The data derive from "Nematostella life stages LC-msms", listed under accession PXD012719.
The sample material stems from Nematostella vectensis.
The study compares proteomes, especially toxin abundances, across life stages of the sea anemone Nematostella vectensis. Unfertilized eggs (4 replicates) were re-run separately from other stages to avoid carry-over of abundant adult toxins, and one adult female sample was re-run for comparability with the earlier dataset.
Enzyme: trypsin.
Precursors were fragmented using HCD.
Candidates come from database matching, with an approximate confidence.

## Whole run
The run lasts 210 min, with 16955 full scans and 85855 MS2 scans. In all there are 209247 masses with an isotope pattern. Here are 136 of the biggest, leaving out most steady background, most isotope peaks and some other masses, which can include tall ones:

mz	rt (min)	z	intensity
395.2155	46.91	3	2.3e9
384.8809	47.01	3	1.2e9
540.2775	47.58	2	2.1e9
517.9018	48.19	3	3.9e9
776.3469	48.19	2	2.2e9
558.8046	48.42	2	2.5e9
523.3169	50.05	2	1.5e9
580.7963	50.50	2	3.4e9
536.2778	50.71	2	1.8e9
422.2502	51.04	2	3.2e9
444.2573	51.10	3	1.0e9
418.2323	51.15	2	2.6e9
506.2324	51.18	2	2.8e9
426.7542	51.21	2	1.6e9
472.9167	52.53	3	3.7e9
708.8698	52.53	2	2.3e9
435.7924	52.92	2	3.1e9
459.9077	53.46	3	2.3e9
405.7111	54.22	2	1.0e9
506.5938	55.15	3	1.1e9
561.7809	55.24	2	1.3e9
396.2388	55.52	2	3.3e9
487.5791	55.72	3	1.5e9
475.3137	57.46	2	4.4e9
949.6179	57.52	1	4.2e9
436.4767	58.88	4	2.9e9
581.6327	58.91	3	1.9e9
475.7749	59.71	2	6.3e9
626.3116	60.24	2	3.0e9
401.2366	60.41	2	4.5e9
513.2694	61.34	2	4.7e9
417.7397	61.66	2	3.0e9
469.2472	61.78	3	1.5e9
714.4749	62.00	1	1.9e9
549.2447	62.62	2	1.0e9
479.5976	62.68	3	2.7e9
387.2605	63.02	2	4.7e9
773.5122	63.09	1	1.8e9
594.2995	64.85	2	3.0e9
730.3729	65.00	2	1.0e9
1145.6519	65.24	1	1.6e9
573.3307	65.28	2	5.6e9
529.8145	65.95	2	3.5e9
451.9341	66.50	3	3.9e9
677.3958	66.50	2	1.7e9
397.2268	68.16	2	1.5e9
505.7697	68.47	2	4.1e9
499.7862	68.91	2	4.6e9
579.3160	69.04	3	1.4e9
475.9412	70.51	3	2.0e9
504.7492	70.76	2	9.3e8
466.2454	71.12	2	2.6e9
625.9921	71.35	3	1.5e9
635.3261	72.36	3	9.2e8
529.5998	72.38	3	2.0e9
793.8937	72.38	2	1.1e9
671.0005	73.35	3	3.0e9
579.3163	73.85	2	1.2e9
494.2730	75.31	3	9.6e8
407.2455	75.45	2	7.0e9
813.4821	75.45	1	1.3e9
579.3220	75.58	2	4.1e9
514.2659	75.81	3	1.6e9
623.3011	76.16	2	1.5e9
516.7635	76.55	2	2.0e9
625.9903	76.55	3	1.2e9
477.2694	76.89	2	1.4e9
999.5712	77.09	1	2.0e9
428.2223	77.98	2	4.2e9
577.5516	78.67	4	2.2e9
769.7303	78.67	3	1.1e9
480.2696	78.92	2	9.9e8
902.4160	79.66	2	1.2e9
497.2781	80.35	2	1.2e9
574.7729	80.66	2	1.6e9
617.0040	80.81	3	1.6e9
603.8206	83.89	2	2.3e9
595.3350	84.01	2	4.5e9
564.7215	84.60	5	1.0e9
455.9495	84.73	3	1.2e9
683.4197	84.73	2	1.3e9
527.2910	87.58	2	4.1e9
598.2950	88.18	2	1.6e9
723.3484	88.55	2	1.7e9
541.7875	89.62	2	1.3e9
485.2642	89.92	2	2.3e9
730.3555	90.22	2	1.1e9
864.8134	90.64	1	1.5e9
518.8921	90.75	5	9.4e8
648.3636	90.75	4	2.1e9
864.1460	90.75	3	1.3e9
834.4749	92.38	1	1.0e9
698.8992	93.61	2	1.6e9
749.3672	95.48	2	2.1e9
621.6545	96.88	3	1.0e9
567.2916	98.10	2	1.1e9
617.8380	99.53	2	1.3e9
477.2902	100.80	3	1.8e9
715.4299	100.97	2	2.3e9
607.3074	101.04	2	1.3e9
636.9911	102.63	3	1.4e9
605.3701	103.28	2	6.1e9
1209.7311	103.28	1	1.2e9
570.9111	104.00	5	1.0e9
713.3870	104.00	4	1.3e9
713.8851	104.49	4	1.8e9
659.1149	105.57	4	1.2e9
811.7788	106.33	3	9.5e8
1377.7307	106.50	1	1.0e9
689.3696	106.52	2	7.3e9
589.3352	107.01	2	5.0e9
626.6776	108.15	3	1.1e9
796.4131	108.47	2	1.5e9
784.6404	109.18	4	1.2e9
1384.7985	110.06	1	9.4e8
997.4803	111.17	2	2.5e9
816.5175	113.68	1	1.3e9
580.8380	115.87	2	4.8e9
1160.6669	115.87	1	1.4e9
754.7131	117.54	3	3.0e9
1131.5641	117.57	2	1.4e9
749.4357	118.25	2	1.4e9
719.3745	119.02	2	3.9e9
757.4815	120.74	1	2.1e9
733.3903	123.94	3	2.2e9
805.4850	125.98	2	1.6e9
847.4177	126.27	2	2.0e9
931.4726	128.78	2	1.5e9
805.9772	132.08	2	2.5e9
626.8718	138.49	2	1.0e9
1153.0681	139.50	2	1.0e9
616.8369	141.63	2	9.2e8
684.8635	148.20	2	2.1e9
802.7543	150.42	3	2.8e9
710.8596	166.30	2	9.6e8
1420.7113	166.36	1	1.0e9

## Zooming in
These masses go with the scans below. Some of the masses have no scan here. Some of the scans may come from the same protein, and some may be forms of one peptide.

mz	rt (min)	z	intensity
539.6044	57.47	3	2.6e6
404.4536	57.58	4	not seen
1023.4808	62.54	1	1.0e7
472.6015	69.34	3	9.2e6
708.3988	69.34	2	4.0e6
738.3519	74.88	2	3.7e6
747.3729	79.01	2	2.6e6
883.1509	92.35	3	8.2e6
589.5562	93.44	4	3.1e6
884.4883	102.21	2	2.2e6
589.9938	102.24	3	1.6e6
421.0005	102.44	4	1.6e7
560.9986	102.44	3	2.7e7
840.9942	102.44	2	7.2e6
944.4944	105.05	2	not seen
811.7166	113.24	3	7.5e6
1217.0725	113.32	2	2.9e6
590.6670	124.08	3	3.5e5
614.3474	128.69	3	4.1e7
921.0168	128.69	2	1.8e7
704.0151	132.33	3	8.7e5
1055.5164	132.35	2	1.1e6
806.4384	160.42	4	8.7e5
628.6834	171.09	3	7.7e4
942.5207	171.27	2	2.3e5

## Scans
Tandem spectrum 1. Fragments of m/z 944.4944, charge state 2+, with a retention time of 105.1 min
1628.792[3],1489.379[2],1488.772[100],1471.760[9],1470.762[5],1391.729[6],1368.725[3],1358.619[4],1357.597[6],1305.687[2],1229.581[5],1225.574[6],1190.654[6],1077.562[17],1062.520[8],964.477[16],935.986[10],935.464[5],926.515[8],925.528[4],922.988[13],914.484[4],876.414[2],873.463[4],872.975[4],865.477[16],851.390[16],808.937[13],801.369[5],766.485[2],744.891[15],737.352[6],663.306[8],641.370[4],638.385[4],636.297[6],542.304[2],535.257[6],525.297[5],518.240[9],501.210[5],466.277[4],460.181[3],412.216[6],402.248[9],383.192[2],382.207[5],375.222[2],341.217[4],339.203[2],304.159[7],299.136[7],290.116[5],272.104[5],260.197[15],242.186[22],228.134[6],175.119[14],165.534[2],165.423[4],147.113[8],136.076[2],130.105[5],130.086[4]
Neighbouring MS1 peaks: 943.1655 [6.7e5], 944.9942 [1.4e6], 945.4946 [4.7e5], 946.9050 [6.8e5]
Assignments: 130.086 = y1-17, 147.113 = y1, 228.134 = int NL, 242.186 = y2-18, 260.197 = y2, 299.136 = int PSN, 341.217 = int NLL, 375.222 = y3, 382.207 = b3-18, 383.192 = b3-17, 412.216 = int PSNL, 535.257 = y4, 636.297 = y5, 638.385 = int PSNLLL, 737.352 = y6, 744.891 = y13^2, 808.937 = y14^2, 851.390 = y7, 865.477 = y15^2, 935.986 = parent-17^2, 964.477 = y8, 1077.562 = y9, 1190.654 = y10, 1391.729 = y12, 1470.762 = y13-18, 1471.760 = y13-17, 1488.772 = y13, 1628.792 = b14
Plausible peptides: {"(+43.01)-DLKPSNLLLNTTC(+57.02)DLK": "90%"}
Source protein: Mitogen-activated protein kinase (NEMVEDRAFT_v1g116697, A7SFQ0)

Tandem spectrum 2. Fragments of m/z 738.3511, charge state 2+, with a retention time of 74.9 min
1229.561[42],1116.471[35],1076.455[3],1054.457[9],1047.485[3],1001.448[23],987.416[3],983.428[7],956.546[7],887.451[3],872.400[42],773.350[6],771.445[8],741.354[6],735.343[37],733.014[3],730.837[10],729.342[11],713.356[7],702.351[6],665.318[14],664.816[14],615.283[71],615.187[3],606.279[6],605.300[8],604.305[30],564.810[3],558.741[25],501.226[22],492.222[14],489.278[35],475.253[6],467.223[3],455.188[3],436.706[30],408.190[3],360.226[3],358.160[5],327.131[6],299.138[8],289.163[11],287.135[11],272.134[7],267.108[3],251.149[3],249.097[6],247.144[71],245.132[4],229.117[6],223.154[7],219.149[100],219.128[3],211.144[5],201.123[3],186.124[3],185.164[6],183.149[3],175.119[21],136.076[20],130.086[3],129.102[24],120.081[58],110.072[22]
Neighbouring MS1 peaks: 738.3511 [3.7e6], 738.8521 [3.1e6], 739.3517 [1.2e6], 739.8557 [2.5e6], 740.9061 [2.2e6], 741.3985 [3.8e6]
Assignments: 110.072 = imm H, 120.081 = imm F, 175.119 = y1, 201.123 = int SI, 219.149 = a2, 229.117 = int LD, 247.144 = b2, 249.097 = int EH-18, 267.108 = int EH, 272.134 = y2-17, 289.163 = y2, 358.160 = int LDE, 360.226 = b3, 436.706 = b7^2, 475.253 = b4, 489.278 = y4, 492.222 = y8-18^2, 501.226 = y8^2, 558.741 = y9^2, 604.305 = b5, 606.279 = y10-18^2, 615.283 = y10^2, 664.816 = y11^2, 665.318 = y11^2+i, 729.342 = parent-18^2, 735.343 = y6, 741.354 = b6, 872.400 = b7, 983.428 = y8-18, 987.416 = b8, 1001.448 = y8, 1116.471 = y9, 1229.561 = y10
Plausible peptides: {"FVLDEHMDSINR": "99%"}
Source protein: 3-hydroxyisobutyryl-CoA hydrolase, mitochondrial (NEMVEDRAFT_v1g158887, A7RHZ5)

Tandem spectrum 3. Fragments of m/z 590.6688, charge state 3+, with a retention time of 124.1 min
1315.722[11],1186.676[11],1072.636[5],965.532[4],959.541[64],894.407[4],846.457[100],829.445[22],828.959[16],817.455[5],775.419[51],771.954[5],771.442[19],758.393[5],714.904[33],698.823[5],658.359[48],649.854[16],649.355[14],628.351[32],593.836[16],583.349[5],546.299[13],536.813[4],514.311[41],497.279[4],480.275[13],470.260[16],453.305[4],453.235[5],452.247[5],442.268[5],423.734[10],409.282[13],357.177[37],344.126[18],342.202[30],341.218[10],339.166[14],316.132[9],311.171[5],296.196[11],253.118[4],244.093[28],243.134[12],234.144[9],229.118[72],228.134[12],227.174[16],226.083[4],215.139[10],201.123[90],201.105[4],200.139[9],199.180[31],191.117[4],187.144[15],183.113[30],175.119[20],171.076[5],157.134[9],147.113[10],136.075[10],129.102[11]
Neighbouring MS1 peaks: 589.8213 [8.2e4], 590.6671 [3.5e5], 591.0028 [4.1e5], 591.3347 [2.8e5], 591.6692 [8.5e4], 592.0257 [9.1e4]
Assignments: 175.119 = y1, 199.180 = int LI-28, 200.139 = int NL-28, 201.123 = a2, 215.139 = int IE-28, 226.083 = int EN-18, 227.174 = int LI, 228.134 = int NL, 229.118 = b2, 243.134 = int IE, 244.093 = int EN, 339.166 = int IEN-18, 341.218 = int NLL, 342.202 = b3, 357.177 = int IEN, 423.734 = y7^2, 470.260 = int LIEN, 480.275 = y8^2, 497.279 = y4-17, 514.311 = y4, 536.813 = y9^2, 593.836 = y10^2, 628.351 = y5, 649.355 = y11-18^2, 649.854 = y11-17^2, 658.359 = y11^2, 714.904 = y12^2, 758.393 = y6-17, 771.442 = y13^2, 775.419 = y6, 828.959 = y14^2, 846.457 = y7, 959.541 = y8, 1072.636 = y9, 1186.676 = y10, 1315.722 = y11
Plausible peptides: {"LDLIENLLAFNPNKR": "99%"}
Source protein: Mitogen-activated protein kinase (NEMVEDRAFT_v1g116697, A7SFQ0)

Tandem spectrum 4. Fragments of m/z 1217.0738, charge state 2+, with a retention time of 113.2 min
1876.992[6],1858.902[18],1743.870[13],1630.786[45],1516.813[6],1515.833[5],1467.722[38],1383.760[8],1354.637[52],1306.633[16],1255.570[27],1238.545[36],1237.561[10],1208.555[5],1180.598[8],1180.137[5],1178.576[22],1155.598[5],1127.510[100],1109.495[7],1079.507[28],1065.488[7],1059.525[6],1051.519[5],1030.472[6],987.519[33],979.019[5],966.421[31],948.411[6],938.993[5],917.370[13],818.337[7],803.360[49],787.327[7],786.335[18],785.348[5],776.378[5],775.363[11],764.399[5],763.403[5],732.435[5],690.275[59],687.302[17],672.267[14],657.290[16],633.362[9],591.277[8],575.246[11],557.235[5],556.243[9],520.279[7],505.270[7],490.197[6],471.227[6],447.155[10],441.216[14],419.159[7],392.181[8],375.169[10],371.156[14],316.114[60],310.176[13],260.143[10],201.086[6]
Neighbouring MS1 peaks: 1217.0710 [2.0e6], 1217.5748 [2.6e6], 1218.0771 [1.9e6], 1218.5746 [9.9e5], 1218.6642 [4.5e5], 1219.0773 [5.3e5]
Assignments: 201.086 = b2, 260.143 = int MK, 310.176 = y2, 316.114 = b3, 375.169 = int DMK, 392.181 = int DIY, 419.159 = a4, 441.216 = y3, 447.155 = b4, 471.227 = int PLME, 490.197 = int DMKD, 520.279 = int KDIY, 556.243 = y4, 557.235 = b5-18, 575.246 = b5, 657.290 = y5, 672.267 = b6-18, 687.302 = int PLMETD, 690.275 = b6, 775.363 = a7, 785.348 = b7-18, 786.335 = y6, 803.360 = b7, 917.370 = y7, 948.411 = b8-18, 966.421 = b8, 1051.519 = a9, 1059.525 = y17^2, 1079.507 = b9, 1109.495 = y9-18, 1127.510 = y9, 1178.576 = b10, 1208.555 = parent-17^2, 1237.561 = y10-18, 1238.545 = y10-17, 1255.570 = y10, 1306.633 = b11, 1354.637 = y11, 1467.722 = y12, 1630.786 = y13, 1743.870 = y14, 1858.902 = y15
Plausible peptides: {"AEDMKDIYIVQPLMETDMYK": "99%"}
Source protein: Mitogen-activated protein kinase (NEMVEDRAFT_v1g116697, A7SFQ0)

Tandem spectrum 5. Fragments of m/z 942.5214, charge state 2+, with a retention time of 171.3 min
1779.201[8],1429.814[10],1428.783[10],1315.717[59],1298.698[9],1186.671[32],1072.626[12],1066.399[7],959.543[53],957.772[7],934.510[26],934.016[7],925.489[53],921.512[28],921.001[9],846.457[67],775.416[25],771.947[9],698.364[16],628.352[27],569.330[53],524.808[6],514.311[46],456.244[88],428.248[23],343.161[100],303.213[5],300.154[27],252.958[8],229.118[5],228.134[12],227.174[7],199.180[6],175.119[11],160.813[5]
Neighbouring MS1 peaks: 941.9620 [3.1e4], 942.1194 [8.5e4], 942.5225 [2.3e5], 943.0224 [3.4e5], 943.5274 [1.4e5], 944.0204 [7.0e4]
Compared with scan 3, the neutral mass is about 114.04 Da heavier. The peaks in common include that scan's y4, y5, y6, y7, y8, y9, y10 and y11. Shifted by that mass: scan 3's b2 to 343.161 (b3 here), b3 to 456.244 (b4 here).
Assignments: 175.119 = y1, 199.180 = int LI-28, 227.174 = int LI, 228.134 = b2, 229.118 = int LD, 303.213 = y2, 343.161 = b3, 428.248 = a4, 456.244 = b4, 514.311 = y4, 569.330 = b5, 628.352 = y5, 698.364 = b6, 775.416 = y6, 846.457 = y7, 925.489 = b8, 934.016 = parent-17^2, 959.543 = y8, 1072.626 = y9, 1186.671 = y10, 1298.698 = y11-17, 1315.717 = y11, 1428.783 = y12
Plausible peptides: {"(+43.01)-ALDLIENLLAFNPNKR": "90%"}
Source protein: Mitogen-activated protein kinase (NEMVEDRAFT_v1g116697, A7SFQ0)

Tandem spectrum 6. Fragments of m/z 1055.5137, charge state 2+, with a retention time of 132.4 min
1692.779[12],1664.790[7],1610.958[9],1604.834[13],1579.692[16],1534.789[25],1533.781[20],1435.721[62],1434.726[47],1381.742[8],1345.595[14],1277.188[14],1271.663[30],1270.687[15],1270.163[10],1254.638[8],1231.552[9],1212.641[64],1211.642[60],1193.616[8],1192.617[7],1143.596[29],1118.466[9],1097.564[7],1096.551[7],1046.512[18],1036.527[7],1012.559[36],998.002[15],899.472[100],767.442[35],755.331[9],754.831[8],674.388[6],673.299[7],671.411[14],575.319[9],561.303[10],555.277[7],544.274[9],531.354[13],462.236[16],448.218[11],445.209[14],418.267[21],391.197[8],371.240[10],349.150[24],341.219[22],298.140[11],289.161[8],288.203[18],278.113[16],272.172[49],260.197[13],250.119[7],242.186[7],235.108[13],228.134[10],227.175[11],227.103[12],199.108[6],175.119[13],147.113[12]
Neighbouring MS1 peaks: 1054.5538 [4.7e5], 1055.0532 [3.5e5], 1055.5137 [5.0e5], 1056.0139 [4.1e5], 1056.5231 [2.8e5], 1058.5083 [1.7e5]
Assignments: 147.113 = y1, 235.108 = a2, 242.186 = y2-18, 260.197 = y2, 418.267 = y4, 531.354 = y5, 673.299 = b10^2, 754.831 = b11^2, 755.331 = b11^2+i, 998.002 = y16^2, 1046.512 = parent-18^2, 1118.466 = b8, 1231.552 = b9, 1345.595 = b10, 1579.692 = b12, 1664.790 = a13, 1692.779 = b13
Plausible peptides: {"DFFREEYMLNYAIGTLK": "90%"}
Source protein: 3-hydroxyisobutyryl-CoA hydrolase, mitochondrial (NEMVEDRAFT_v1g158887, A7RHZ5)

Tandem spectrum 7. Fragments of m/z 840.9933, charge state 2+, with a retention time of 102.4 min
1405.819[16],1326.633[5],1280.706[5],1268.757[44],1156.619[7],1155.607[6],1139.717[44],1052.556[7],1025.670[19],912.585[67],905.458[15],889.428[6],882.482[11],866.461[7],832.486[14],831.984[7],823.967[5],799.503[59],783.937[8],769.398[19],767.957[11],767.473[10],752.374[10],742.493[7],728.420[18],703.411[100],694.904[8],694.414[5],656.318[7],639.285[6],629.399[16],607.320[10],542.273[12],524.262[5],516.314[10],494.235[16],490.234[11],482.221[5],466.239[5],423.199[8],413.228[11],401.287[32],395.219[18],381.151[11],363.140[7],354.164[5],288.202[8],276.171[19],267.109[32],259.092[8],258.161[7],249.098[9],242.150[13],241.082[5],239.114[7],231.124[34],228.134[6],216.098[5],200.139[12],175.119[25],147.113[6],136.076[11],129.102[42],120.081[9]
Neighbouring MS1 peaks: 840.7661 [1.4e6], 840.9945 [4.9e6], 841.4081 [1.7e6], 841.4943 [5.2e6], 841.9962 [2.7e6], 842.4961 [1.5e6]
Assignments: 120.081 = imm F, 175.119 = y1, 200.139 = int NI-28, 228.134 = int NI, 239.114 = int HE-28, 249.098 = int HE-18, 258.161 = b2-18, 267.109 = int HE, 276.171 = b2, 288.202 = y2, 363.140 = int HEN-18, 381.151 = int HEN, 395.219 = b3-18, 401.287 = y3, 413.228 = b3, 494.235 = int HENI, 516.314 = y4, 524.262 = b4-18, 542.273 = b4, 629.399 = y5, 639.285 = b5-17, 656.318 = b5, 694.414 = y12-18^2, 694.904 = y12-17^2, 703.411 = y12^2, 752.374 = b6-17, 769.398 = b6, 799.503 = y7, 831.984 = parent-18^2, 832.486 = parent-17^2, 882.482 = b7, 912.585 = y8, 1025.670 = y9, 1139.717 = y10, 1268.757 = y11, 1280.706 = b11, 1405.819 = y12
Plausible peptides: {"FKHENIIGILDIIR": "99%"}
Source protein: Mitogen-activated protein kinase (NEMVEDRAFT_v1g116697, A7SFQ0)

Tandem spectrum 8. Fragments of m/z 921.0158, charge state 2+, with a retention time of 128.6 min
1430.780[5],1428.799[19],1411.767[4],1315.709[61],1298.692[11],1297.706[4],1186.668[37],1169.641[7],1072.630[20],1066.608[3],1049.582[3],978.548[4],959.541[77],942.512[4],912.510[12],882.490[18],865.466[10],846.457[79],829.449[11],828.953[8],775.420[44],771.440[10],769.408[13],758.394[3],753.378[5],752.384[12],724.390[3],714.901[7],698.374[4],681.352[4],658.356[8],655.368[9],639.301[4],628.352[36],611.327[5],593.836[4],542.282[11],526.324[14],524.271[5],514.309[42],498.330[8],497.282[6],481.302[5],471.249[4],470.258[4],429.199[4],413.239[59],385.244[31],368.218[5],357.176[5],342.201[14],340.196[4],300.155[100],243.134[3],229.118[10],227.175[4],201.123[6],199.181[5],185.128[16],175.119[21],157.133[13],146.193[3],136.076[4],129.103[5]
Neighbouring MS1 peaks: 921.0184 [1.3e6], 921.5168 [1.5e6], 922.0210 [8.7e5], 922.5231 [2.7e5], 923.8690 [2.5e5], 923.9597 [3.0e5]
Against scan 5, the neutral mass is about 43.01 Da lighter. Recurring here: that scan's y5, y6, y7, y8, y9, y10, y11 and y12. Moved by the same mass: that scan's b2 to 185.128, b3 to 300.155, b4 to 413.239, b5 to 526.324, b6 to 655.368.
Assignments: 157.133 = a2, 175.119 = y1, 185.128 = b2, 199.181 = int LI-28, 201.123 = int LD-28, 227.175 = int LI, 229.118 = int LD, 243.134 = int IE, 300.155 = b3, 340.196 = int PNK, 342.201 = int LDL, 357.176 = int IEN, 385.244 = a4, 413.239 = b4, 470.258 = int LIEN, 497.282 = y4-17, 498.330 = a5, 514.309 = y4, 526.324 = b5, 593.836 = y10^2, 611.327 = y5-17, 628.352 = y5, 655.368 = b6, 658.356 = y11^2, 714.901 = y12^2, 752.384 = b7-17, 758.394 = y6-17, 769.408 = b7, 771.440 = y13^2, 775.420 = y6, 828.953 = y14^2, 829.449 = y14^2+i, 846.457 = y7, 865.466 = b8-17, 882.490 = b8, 912.510 = parent-17^2, 942.512 = y8-17, 959.541 = y8, 978.548 = b9-17, 1049.582 = b10-17, 1066.608 = b10, 1072.630 = y9, 1169.641 = y10-17, 1186.668 = y10, 1297.706 = y11-18, 1298.692 = y11-17, 1315.709 = y11, 1411.767 = y12-17, 1428.799 = y12
Plausible peptides: {"ALDLIENLLAFNPNKR": "99%"}
Source protein: Mitogen-activated protein kinase (NEMVEDRAFT_v1g116697, A7SFQ0)

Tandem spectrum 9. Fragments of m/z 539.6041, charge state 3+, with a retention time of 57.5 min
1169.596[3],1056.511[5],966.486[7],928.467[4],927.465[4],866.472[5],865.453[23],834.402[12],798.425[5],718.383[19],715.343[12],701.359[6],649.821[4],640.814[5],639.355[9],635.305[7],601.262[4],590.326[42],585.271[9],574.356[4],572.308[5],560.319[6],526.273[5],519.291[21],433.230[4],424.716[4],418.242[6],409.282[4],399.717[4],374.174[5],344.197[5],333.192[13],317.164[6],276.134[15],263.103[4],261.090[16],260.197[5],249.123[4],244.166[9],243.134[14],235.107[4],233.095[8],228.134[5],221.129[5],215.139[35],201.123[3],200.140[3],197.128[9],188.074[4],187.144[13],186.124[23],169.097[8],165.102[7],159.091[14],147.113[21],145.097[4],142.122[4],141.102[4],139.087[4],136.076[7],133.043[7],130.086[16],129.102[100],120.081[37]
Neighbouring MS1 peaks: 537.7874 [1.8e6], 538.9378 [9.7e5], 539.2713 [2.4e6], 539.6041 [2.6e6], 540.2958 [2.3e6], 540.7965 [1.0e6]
Assignments: 129.102 = y1-18, 130.086 = y1-17, 147.113 = y1, 159.091 = imm W, 169.097 = b2-17, 186.124 = b2, 317.164 = b3, 333.192 = y2, 374.174 = int MEL, 399.717 = y6^2, 560.319 = y4, 585.271 = b10^2, 640.814 = y10-18^2, 649.821 = y10^2, 715.343 = y11^2, 798.425 = y6, 927.465 = y7, 928.467 = y7+i, 1056.511 = y8, 1169.596 = y9
Plausible peptides: {"GKMELEETHNIWK via the M+2 peak": "99%"}
Source protein: NADH dehydrogenase [ubiquinone] 1 alpha subcomplex subunit 6 (NEMVEDRAFT_v1g193830, A7SUW1)

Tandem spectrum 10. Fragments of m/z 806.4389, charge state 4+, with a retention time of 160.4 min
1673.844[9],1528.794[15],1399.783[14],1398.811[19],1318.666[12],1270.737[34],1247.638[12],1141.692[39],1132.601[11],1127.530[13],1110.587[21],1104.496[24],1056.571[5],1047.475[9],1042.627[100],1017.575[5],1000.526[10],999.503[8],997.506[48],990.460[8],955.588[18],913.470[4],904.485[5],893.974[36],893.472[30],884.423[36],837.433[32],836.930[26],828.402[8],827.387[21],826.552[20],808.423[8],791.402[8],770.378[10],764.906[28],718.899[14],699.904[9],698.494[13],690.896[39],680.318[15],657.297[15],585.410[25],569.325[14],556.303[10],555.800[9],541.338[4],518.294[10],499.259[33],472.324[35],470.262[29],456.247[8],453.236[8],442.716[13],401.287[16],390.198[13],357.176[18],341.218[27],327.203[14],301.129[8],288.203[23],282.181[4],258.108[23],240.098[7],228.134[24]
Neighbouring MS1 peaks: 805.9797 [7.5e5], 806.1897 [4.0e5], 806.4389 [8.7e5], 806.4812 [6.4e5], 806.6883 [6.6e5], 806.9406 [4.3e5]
Assignments: 282.181 = int PIA, 301.129 = b2, 327.203 = int LNV, 341.218 = int LNL, 357.176 = int LDQ, 390.198 = y3, 442.716 = b7^2, 470.262 = int LDQL, 499.259 = b8^2, 518.294 = y4, 555.800 = b9^2, 556.303 = b9^2+i, 657.297 = b5, 718.899 = b12^2, 764.906 = y13^2, 770.378 = b6, 791.402 = y6, 808.423 = y14^2, 836.930 = y15^2, 837.433 = y15^2+i, 884.423 = b7, 893.472 = y16^2, 893.974 = y16^2+i, 904.485 = y7, 997.506 = b8, 1017.575 = y8, 1056.571 = y19^2, 1110.587 = b9, 1132.601 = y9, 1247.638 = y10, 1318.666 = y11, 1528.794 = y13
Plausible peptides: {"HYLDQLNLILNVLGSPIADDLLC(+57.02)IKNEK via the M+1 peak": "99%"}
Source protein: Mitogen-activated protein kinase (NEMVEDRAFT_v1g116697, A7SFQ0)

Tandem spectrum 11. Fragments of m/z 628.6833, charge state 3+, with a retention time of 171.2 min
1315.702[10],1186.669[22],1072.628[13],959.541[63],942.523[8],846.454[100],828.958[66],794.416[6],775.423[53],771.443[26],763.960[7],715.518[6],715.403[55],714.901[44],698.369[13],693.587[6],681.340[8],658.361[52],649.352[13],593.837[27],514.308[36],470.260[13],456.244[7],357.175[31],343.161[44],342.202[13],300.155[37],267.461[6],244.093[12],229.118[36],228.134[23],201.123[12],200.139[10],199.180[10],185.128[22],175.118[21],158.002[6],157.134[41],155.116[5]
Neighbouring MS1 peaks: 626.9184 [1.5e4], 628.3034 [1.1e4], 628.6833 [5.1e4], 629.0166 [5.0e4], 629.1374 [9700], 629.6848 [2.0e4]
Same neutral mass as scan 5, at another charge and at about the same time. The peaks in common include scan 5's y1, y4, y6, y7, y8, y9, y10 and y11.
Assignments: 157.134 = int LA-28, 175.118 = y1, 185.128 = int LA, 200.139 = a2, 201.123 = int LD-28, 228.134 = b2, 229.118 = int LD, 244.093 = int EN, 342.202 = int LDL, 343.161 = b3, 357.175 = int IEN, 456.244 = b4, 470.260 = int LIEN, 514.308 = y4, 593.837 = y10^2, 649.352 = y11-18^2, 658.361 = y11^2, 698.369 = b6, 714.901 = y12^2, 715.403 = y12^2+i, 771.443 = y13^2, 775.423 = y6, 828.958 = y14^2, 846.454 = y7, 942.523 = y8-17, 959.541 = y8, 1072.628 = y9, 1186.669 = y10, 1315.702 = y11
Plausible peptides: {"(+43.01)-ALDLIENLLAFNPNKR": "75%", "none of these": "25%"}
Source protein: Mitogen-activated protein kinase (NEMVEDRAFT_v1g116697, A7SFQ0), if the peptide is right

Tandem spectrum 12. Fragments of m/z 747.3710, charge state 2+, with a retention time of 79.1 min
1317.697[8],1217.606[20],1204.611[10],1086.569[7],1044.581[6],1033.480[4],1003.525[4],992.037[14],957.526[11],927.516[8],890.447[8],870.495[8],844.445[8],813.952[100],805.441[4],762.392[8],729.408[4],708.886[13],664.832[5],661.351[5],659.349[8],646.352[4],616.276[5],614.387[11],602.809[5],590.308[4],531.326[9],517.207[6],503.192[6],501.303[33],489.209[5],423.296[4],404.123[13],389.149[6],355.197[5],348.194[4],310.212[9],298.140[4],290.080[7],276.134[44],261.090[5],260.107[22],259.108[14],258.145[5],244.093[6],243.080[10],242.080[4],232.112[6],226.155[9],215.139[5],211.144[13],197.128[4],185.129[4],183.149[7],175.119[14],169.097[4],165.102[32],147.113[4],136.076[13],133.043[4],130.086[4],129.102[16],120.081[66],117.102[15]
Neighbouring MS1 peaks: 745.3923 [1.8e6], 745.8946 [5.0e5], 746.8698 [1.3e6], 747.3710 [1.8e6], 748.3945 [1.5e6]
Assignments: 120.081 = imm F, 129.102 = y1-18, 130.086 = y1-17, 147.113 = y1, 258.145 = y2-18, 259.108 = b2-17, 276.134 = b2, 355.197 = int PKE, 389.149 = int QME, 501.303 = y4, 614.387 = y5, 664.832 = y11-17^2, 729.408 = y6, 844.445 = y7, 957.526 = y8, 1086.569 = y9
Plausible peptides: {"FQMELDDLPKEK via the M+1 peak": "99%"}
Source protein: Mitogen-activated protein kinase (NEMVEDRAFT_v1g116697, A7SFQ0)

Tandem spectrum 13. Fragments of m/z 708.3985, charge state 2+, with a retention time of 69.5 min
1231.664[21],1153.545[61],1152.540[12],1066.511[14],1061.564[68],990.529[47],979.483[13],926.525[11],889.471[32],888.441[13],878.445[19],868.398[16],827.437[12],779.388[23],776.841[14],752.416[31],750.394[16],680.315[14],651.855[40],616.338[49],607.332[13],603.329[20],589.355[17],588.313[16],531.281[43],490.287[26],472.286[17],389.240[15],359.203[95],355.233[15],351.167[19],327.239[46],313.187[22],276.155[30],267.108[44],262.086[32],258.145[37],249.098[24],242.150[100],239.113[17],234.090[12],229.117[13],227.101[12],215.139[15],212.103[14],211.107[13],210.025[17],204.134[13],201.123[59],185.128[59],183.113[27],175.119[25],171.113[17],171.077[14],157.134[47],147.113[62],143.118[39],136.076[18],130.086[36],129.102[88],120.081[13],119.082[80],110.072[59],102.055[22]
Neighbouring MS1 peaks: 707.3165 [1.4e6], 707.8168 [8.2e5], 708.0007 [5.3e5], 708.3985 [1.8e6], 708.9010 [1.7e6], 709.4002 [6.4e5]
Assignments: 102.055 = imm E, 110.072 = imm H, 129.102 = y1-18, 130.086 = y1-17, 136.076 = imm Y, 143.118 = int GI-28, 147.113 = y1, 157.134 = a2, 171.113 = int GI, 183.113 = int VT-18, 185.128 = b2, 201.123 = int VT, 215.139 = int TL, 239.113 = int TH, 242.150 = b3, 258.145 = y2-18, 276.155 = y2, 313.187 = int AGIA, 327.239 = a4, 355.233 = b4, 389.240 = y3, 490.287 = y4, 531.281 = y9^2, 589.355 = y5, 607.332 = y11-18^2, 616.338 = y11^2, 651.855 = y12^2, 752.416 = y6, 827.437 = b8, 889.471 = y7, 990.529 = y8, 1061.564 = y9, 1231.664 = y11
Plausible peptides: {"LAGIATHYVTLEK": "99%"}
Source protein: 3-hydroxyisobutyryl-CoA hydrolase, mitochondrial (NEMVEDRAFT_v1g158887, A7RHZ5)
Looks chimeric with: TC(+57.02)SSNNFMLPSR, 2+, precursor 707.31. Ions: 175.119 = y1, 262.086 = b2, 359.203 = y3, 472.286 = y4, 603.329 = y5, 750.394 = y6, 1152.540 = y10

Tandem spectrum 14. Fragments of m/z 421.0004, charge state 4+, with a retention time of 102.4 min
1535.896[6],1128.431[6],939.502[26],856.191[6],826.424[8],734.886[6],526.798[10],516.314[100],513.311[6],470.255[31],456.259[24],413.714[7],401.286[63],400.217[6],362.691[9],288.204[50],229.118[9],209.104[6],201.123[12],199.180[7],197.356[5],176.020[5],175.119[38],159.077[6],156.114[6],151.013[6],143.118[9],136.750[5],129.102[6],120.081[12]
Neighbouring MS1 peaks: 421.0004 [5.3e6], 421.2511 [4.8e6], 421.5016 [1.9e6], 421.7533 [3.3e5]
Same neutral mass as scan 7, at another charge and at about the same time. Recurring here: scan 7's y1, y2, y3 and y4.
Assignments: 120.081 = imm F, 175.119 = y1, 201.123 = int LD-28, 229.118 = int LD, 288.204 = y2, 401.286 = y3, 470.255 = b8^2, 516.314 = y4, 526.798 = b9^2, 939.502 = b8
Plausible peptides: {"FKHENIIGILDIIR": "90%"}
Source protein: Mitogen-activated protein kinase (NEMVEDRAFT_v1g116697, A7SFQ0)

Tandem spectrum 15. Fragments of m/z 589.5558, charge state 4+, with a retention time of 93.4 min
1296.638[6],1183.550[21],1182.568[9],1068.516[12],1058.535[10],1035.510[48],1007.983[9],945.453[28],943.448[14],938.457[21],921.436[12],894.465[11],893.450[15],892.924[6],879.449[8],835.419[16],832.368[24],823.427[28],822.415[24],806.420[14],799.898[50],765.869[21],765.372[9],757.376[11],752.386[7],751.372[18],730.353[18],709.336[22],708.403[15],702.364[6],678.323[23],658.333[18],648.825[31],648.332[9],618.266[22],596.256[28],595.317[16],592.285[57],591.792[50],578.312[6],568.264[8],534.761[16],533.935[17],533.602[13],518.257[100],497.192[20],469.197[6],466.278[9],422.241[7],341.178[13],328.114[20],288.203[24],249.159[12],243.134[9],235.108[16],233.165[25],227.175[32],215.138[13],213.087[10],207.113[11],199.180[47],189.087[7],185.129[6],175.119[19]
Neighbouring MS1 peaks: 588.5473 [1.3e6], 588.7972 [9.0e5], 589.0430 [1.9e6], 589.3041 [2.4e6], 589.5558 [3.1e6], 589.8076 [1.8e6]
Assignments: 175.119 = y1, 189.087 = b2, 328.114 = int PDD, 466.278 = y3, 518.257 = y8^2, 591.792 = y9^2, 595.317 = y4, 648.332 = y10^2, 708.403 = y5, 757.376 = b14-17^2, 823.427 = y6, 832.368 = b8, 921.436 = y7-17, 938.457 = y7, 945.453 = b9, 1035.510 = y8, 1058.535 = b10, 1182.568 = y9
Plausible peptides: {"TSGKVEDDLIIFPDDIEYKR via the M+2 peak": "99%"}
Source protein: Pru domain-containing protein (NEMVEDRAFT_v1g108425, A7S841)

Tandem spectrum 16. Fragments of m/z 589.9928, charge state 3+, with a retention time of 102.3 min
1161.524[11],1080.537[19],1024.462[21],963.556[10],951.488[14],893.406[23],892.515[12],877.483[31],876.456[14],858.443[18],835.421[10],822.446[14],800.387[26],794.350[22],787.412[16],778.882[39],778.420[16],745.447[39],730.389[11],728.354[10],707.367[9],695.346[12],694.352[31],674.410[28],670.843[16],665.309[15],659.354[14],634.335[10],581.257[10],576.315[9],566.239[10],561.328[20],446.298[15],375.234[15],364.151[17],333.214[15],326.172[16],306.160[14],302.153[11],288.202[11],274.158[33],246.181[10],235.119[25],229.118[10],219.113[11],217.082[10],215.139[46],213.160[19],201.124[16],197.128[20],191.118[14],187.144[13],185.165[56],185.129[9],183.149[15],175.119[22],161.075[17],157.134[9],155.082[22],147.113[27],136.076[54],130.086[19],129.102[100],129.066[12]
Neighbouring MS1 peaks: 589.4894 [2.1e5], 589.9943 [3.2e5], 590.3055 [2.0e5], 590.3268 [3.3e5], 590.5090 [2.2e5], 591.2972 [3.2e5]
Assignments: 129.102 = y1-18, 130.086 = y1-17, 147.113 = y1, 215.139 = a2, 246.181 = y2, 333.214 = y3, 446.298 = y4, 561.328 = y5, 634.335 = int PHTVQA, 659.354 = b6-18, 674.410 = y6, 745.447 = y7, 787.412 = b7-18, 858.443 = b8-18, 876.456 = b8, 892.515 = y8, 963.556 = y9
Plausible peptides: {"EIPHTVQAFALDISVK": "99%"}
Source protein: NADH dehydrogenase [ubiquinone] 1 alpha subcomplex subunit 6 (NEMVEDRAFT_v1g193830, A7SUW1)

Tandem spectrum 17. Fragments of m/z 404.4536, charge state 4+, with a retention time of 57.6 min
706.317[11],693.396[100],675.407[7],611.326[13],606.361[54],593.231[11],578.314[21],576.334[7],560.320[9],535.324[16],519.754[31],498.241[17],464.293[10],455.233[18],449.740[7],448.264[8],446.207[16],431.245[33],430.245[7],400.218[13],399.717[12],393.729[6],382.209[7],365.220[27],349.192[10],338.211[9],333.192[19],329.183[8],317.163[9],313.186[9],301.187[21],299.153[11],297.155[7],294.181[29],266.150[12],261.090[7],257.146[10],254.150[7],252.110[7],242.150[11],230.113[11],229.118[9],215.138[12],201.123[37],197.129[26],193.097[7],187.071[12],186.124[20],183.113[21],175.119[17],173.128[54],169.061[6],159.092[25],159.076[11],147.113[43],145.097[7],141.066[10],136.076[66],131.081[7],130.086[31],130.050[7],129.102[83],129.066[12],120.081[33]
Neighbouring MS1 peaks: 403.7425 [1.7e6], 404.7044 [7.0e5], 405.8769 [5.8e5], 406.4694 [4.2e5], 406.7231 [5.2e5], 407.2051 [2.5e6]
Assignments: 129.102 = y1-18, 130.086 = y1-17, 147.113 = y1, 159.092 = imm W, 186.124 = b2, 299.153 = b3-18, 317.163 = b3, 333.192 = y2, 349.192 = y5^2, 399.717 = y6^2, 446.207 = b4, 455.233 = y7-18^2, 519.754 = y8-18^2, 560.320 = y4
Plausible peptides: {"GKMELEETHNIWK": "99%"}
Source protein: NADH dehydrogenase [ubiquinone] 1 alpha subcomplex subunit 6 (NEMVEDRAFT_v1g193830, A7SUW1)
Looks chimeric with: ISAAVAFK, 2+, precursor 403.74. Ions: 201.123 = b2, 294.181 = y2, 365.220 = y3, 535.324 = y5, 606.361 = y6, 693.396 = y7

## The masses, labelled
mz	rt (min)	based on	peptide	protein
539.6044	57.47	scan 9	GKMELEETHNIWK via the M+2 peak	NADH dehydrogenase [ubiquinone] 1 alpha subcomplex subunit 6 (A7SUW1)
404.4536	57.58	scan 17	GKMELEETHNIWK	NADH dehydrogenase [ubiquinone] 1 alpha subcomplex subunit 6 (A7SUW1)
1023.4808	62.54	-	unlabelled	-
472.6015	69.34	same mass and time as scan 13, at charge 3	LAGIATHYVTLEK	3-hydroxyisobutyryl-CoA hydrolase, mitochondrial (A7RHZ5)
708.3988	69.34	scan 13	LAGIATHYVTLEK	3-hydroxyisobutyryl-CoA hydrolase, mitochondrial (A7RHZ5)
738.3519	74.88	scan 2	FVLDEHMDSINR	3-hydroxyisobutyryl-CoA hydrolase, mitochondrial (A7RHZ5)
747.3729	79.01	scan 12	FQMELDDLPKEK via the M+1 peak	Mitogen-activated protein kinase (A7SFQ0)
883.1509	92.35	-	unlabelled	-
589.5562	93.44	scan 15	TSGKVEDDLIIFPDDIEYKR via the M+2 peak	Pru domain-containing protein (A7S841)
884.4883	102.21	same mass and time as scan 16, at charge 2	EIPHTVQAFALDISVK	NADH dehydrogenase [ubiquinone] 1 alpha subcomplex subunit 6 (A7SUW1)
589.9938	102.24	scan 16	EIPHTVQAFALDISVK	NADH dehydrogenase [ubiquinone] 1 alpha subcomplex subunit 6 (A7SUW1)
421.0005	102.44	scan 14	FKHENIIGILDIIR	Mitogen-activated protein kinase (A7SFQ0)
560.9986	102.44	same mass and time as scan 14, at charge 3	FKHENIIGILDIIR	Mitogen-activated protein kinase (A7SFQ0)
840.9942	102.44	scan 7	FKHENIIGILDIIR	Mitogen-activated protein kinase (A7SFQ0)
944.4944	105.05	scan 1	(+43.01)-DLKPSNLLLNTTC(+57.02)DLK	Mitogen-activated protein kinase (A7SFQ0)
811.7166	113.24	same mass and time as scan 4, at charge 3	AEDMKDIYIVQPLMETDMYK	Mitogen-activated protein kinase (A7SFQ0)
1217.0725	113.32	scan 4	AEDMKDIYIVQPLMETDMYK	Mitogen-activated protein kinase (A7SFQ0)
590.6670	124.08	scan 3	LDLIENLLAFNPNKR	Mitogen-activated protein kinase (A7SFQ0)
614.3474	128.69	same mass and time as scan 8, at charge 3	ALDLIENLLAFNPNKR	Mitogen-activated protein kinase (A7SFQ0)
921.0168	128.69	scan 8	ALDLIENLLAFNPNKR	Mitogen-activated protein kinase (A7SFQ0)
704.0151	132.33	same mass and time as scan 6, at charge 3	DFFREEYMLNYAIGTLK	3-hydroxyisobutyryl-CoA hydrolase, mitochondrial (A7RHZ5)
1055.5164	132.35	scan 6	DFFREEYMLNYAIGTLK	3-hydroxyisobutyryl-CoA hydrolase, mitochondrial (A7RHZ5)
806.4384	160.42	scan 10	HYLDQLNLILNVLGSPIADDLLC(+57.02)IKNEK via the M+1 peak	Mitogen-activated protein kinase (A7SFQ0)
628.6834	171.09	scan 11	(+43.01)-ALDLIENLLAFNPNKR (uncertain)	Mitogen-activated protein kinase (A7SFQ0), if the peptide is right
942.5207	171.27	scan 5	(+43.01)-ALDLIENLLAFNPNKR	Mitogen-activated protein kinase (A7SFQ0)

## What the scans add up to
- Scans 1, 3, 4, 5, 7, 8, 10, 12 and 14: 7 peptides of Mitogen-activated protein kinase (NEMVEDRAFT_v1g116697, A7SFQ0). These scans cover residues 74-87, 91-110, 145-160, 228-255, 282-297 and 327-338 of its 347 residues. Scan 11 may belong here too.
- Scans 2, 6 and 13: 3 peptides of 3-hydroxyisobutyryl-CoA hydrolase, mitochondrial (NEMVEDRAFT_v1g158887, A7RHZ5). These scans cover residues 116-132, 209-221 and 257-268 of its 384 residues.
- Scans 9, 16 and 17: 2 peptides of NADH dehydrogenase [ubiquinone] 1 alpha subcomplex subunit 6 (NEMVEDRAFT_v1g193830, A7SUW1). These scans cover residues 40-55 and 84-96 of its 125 residues.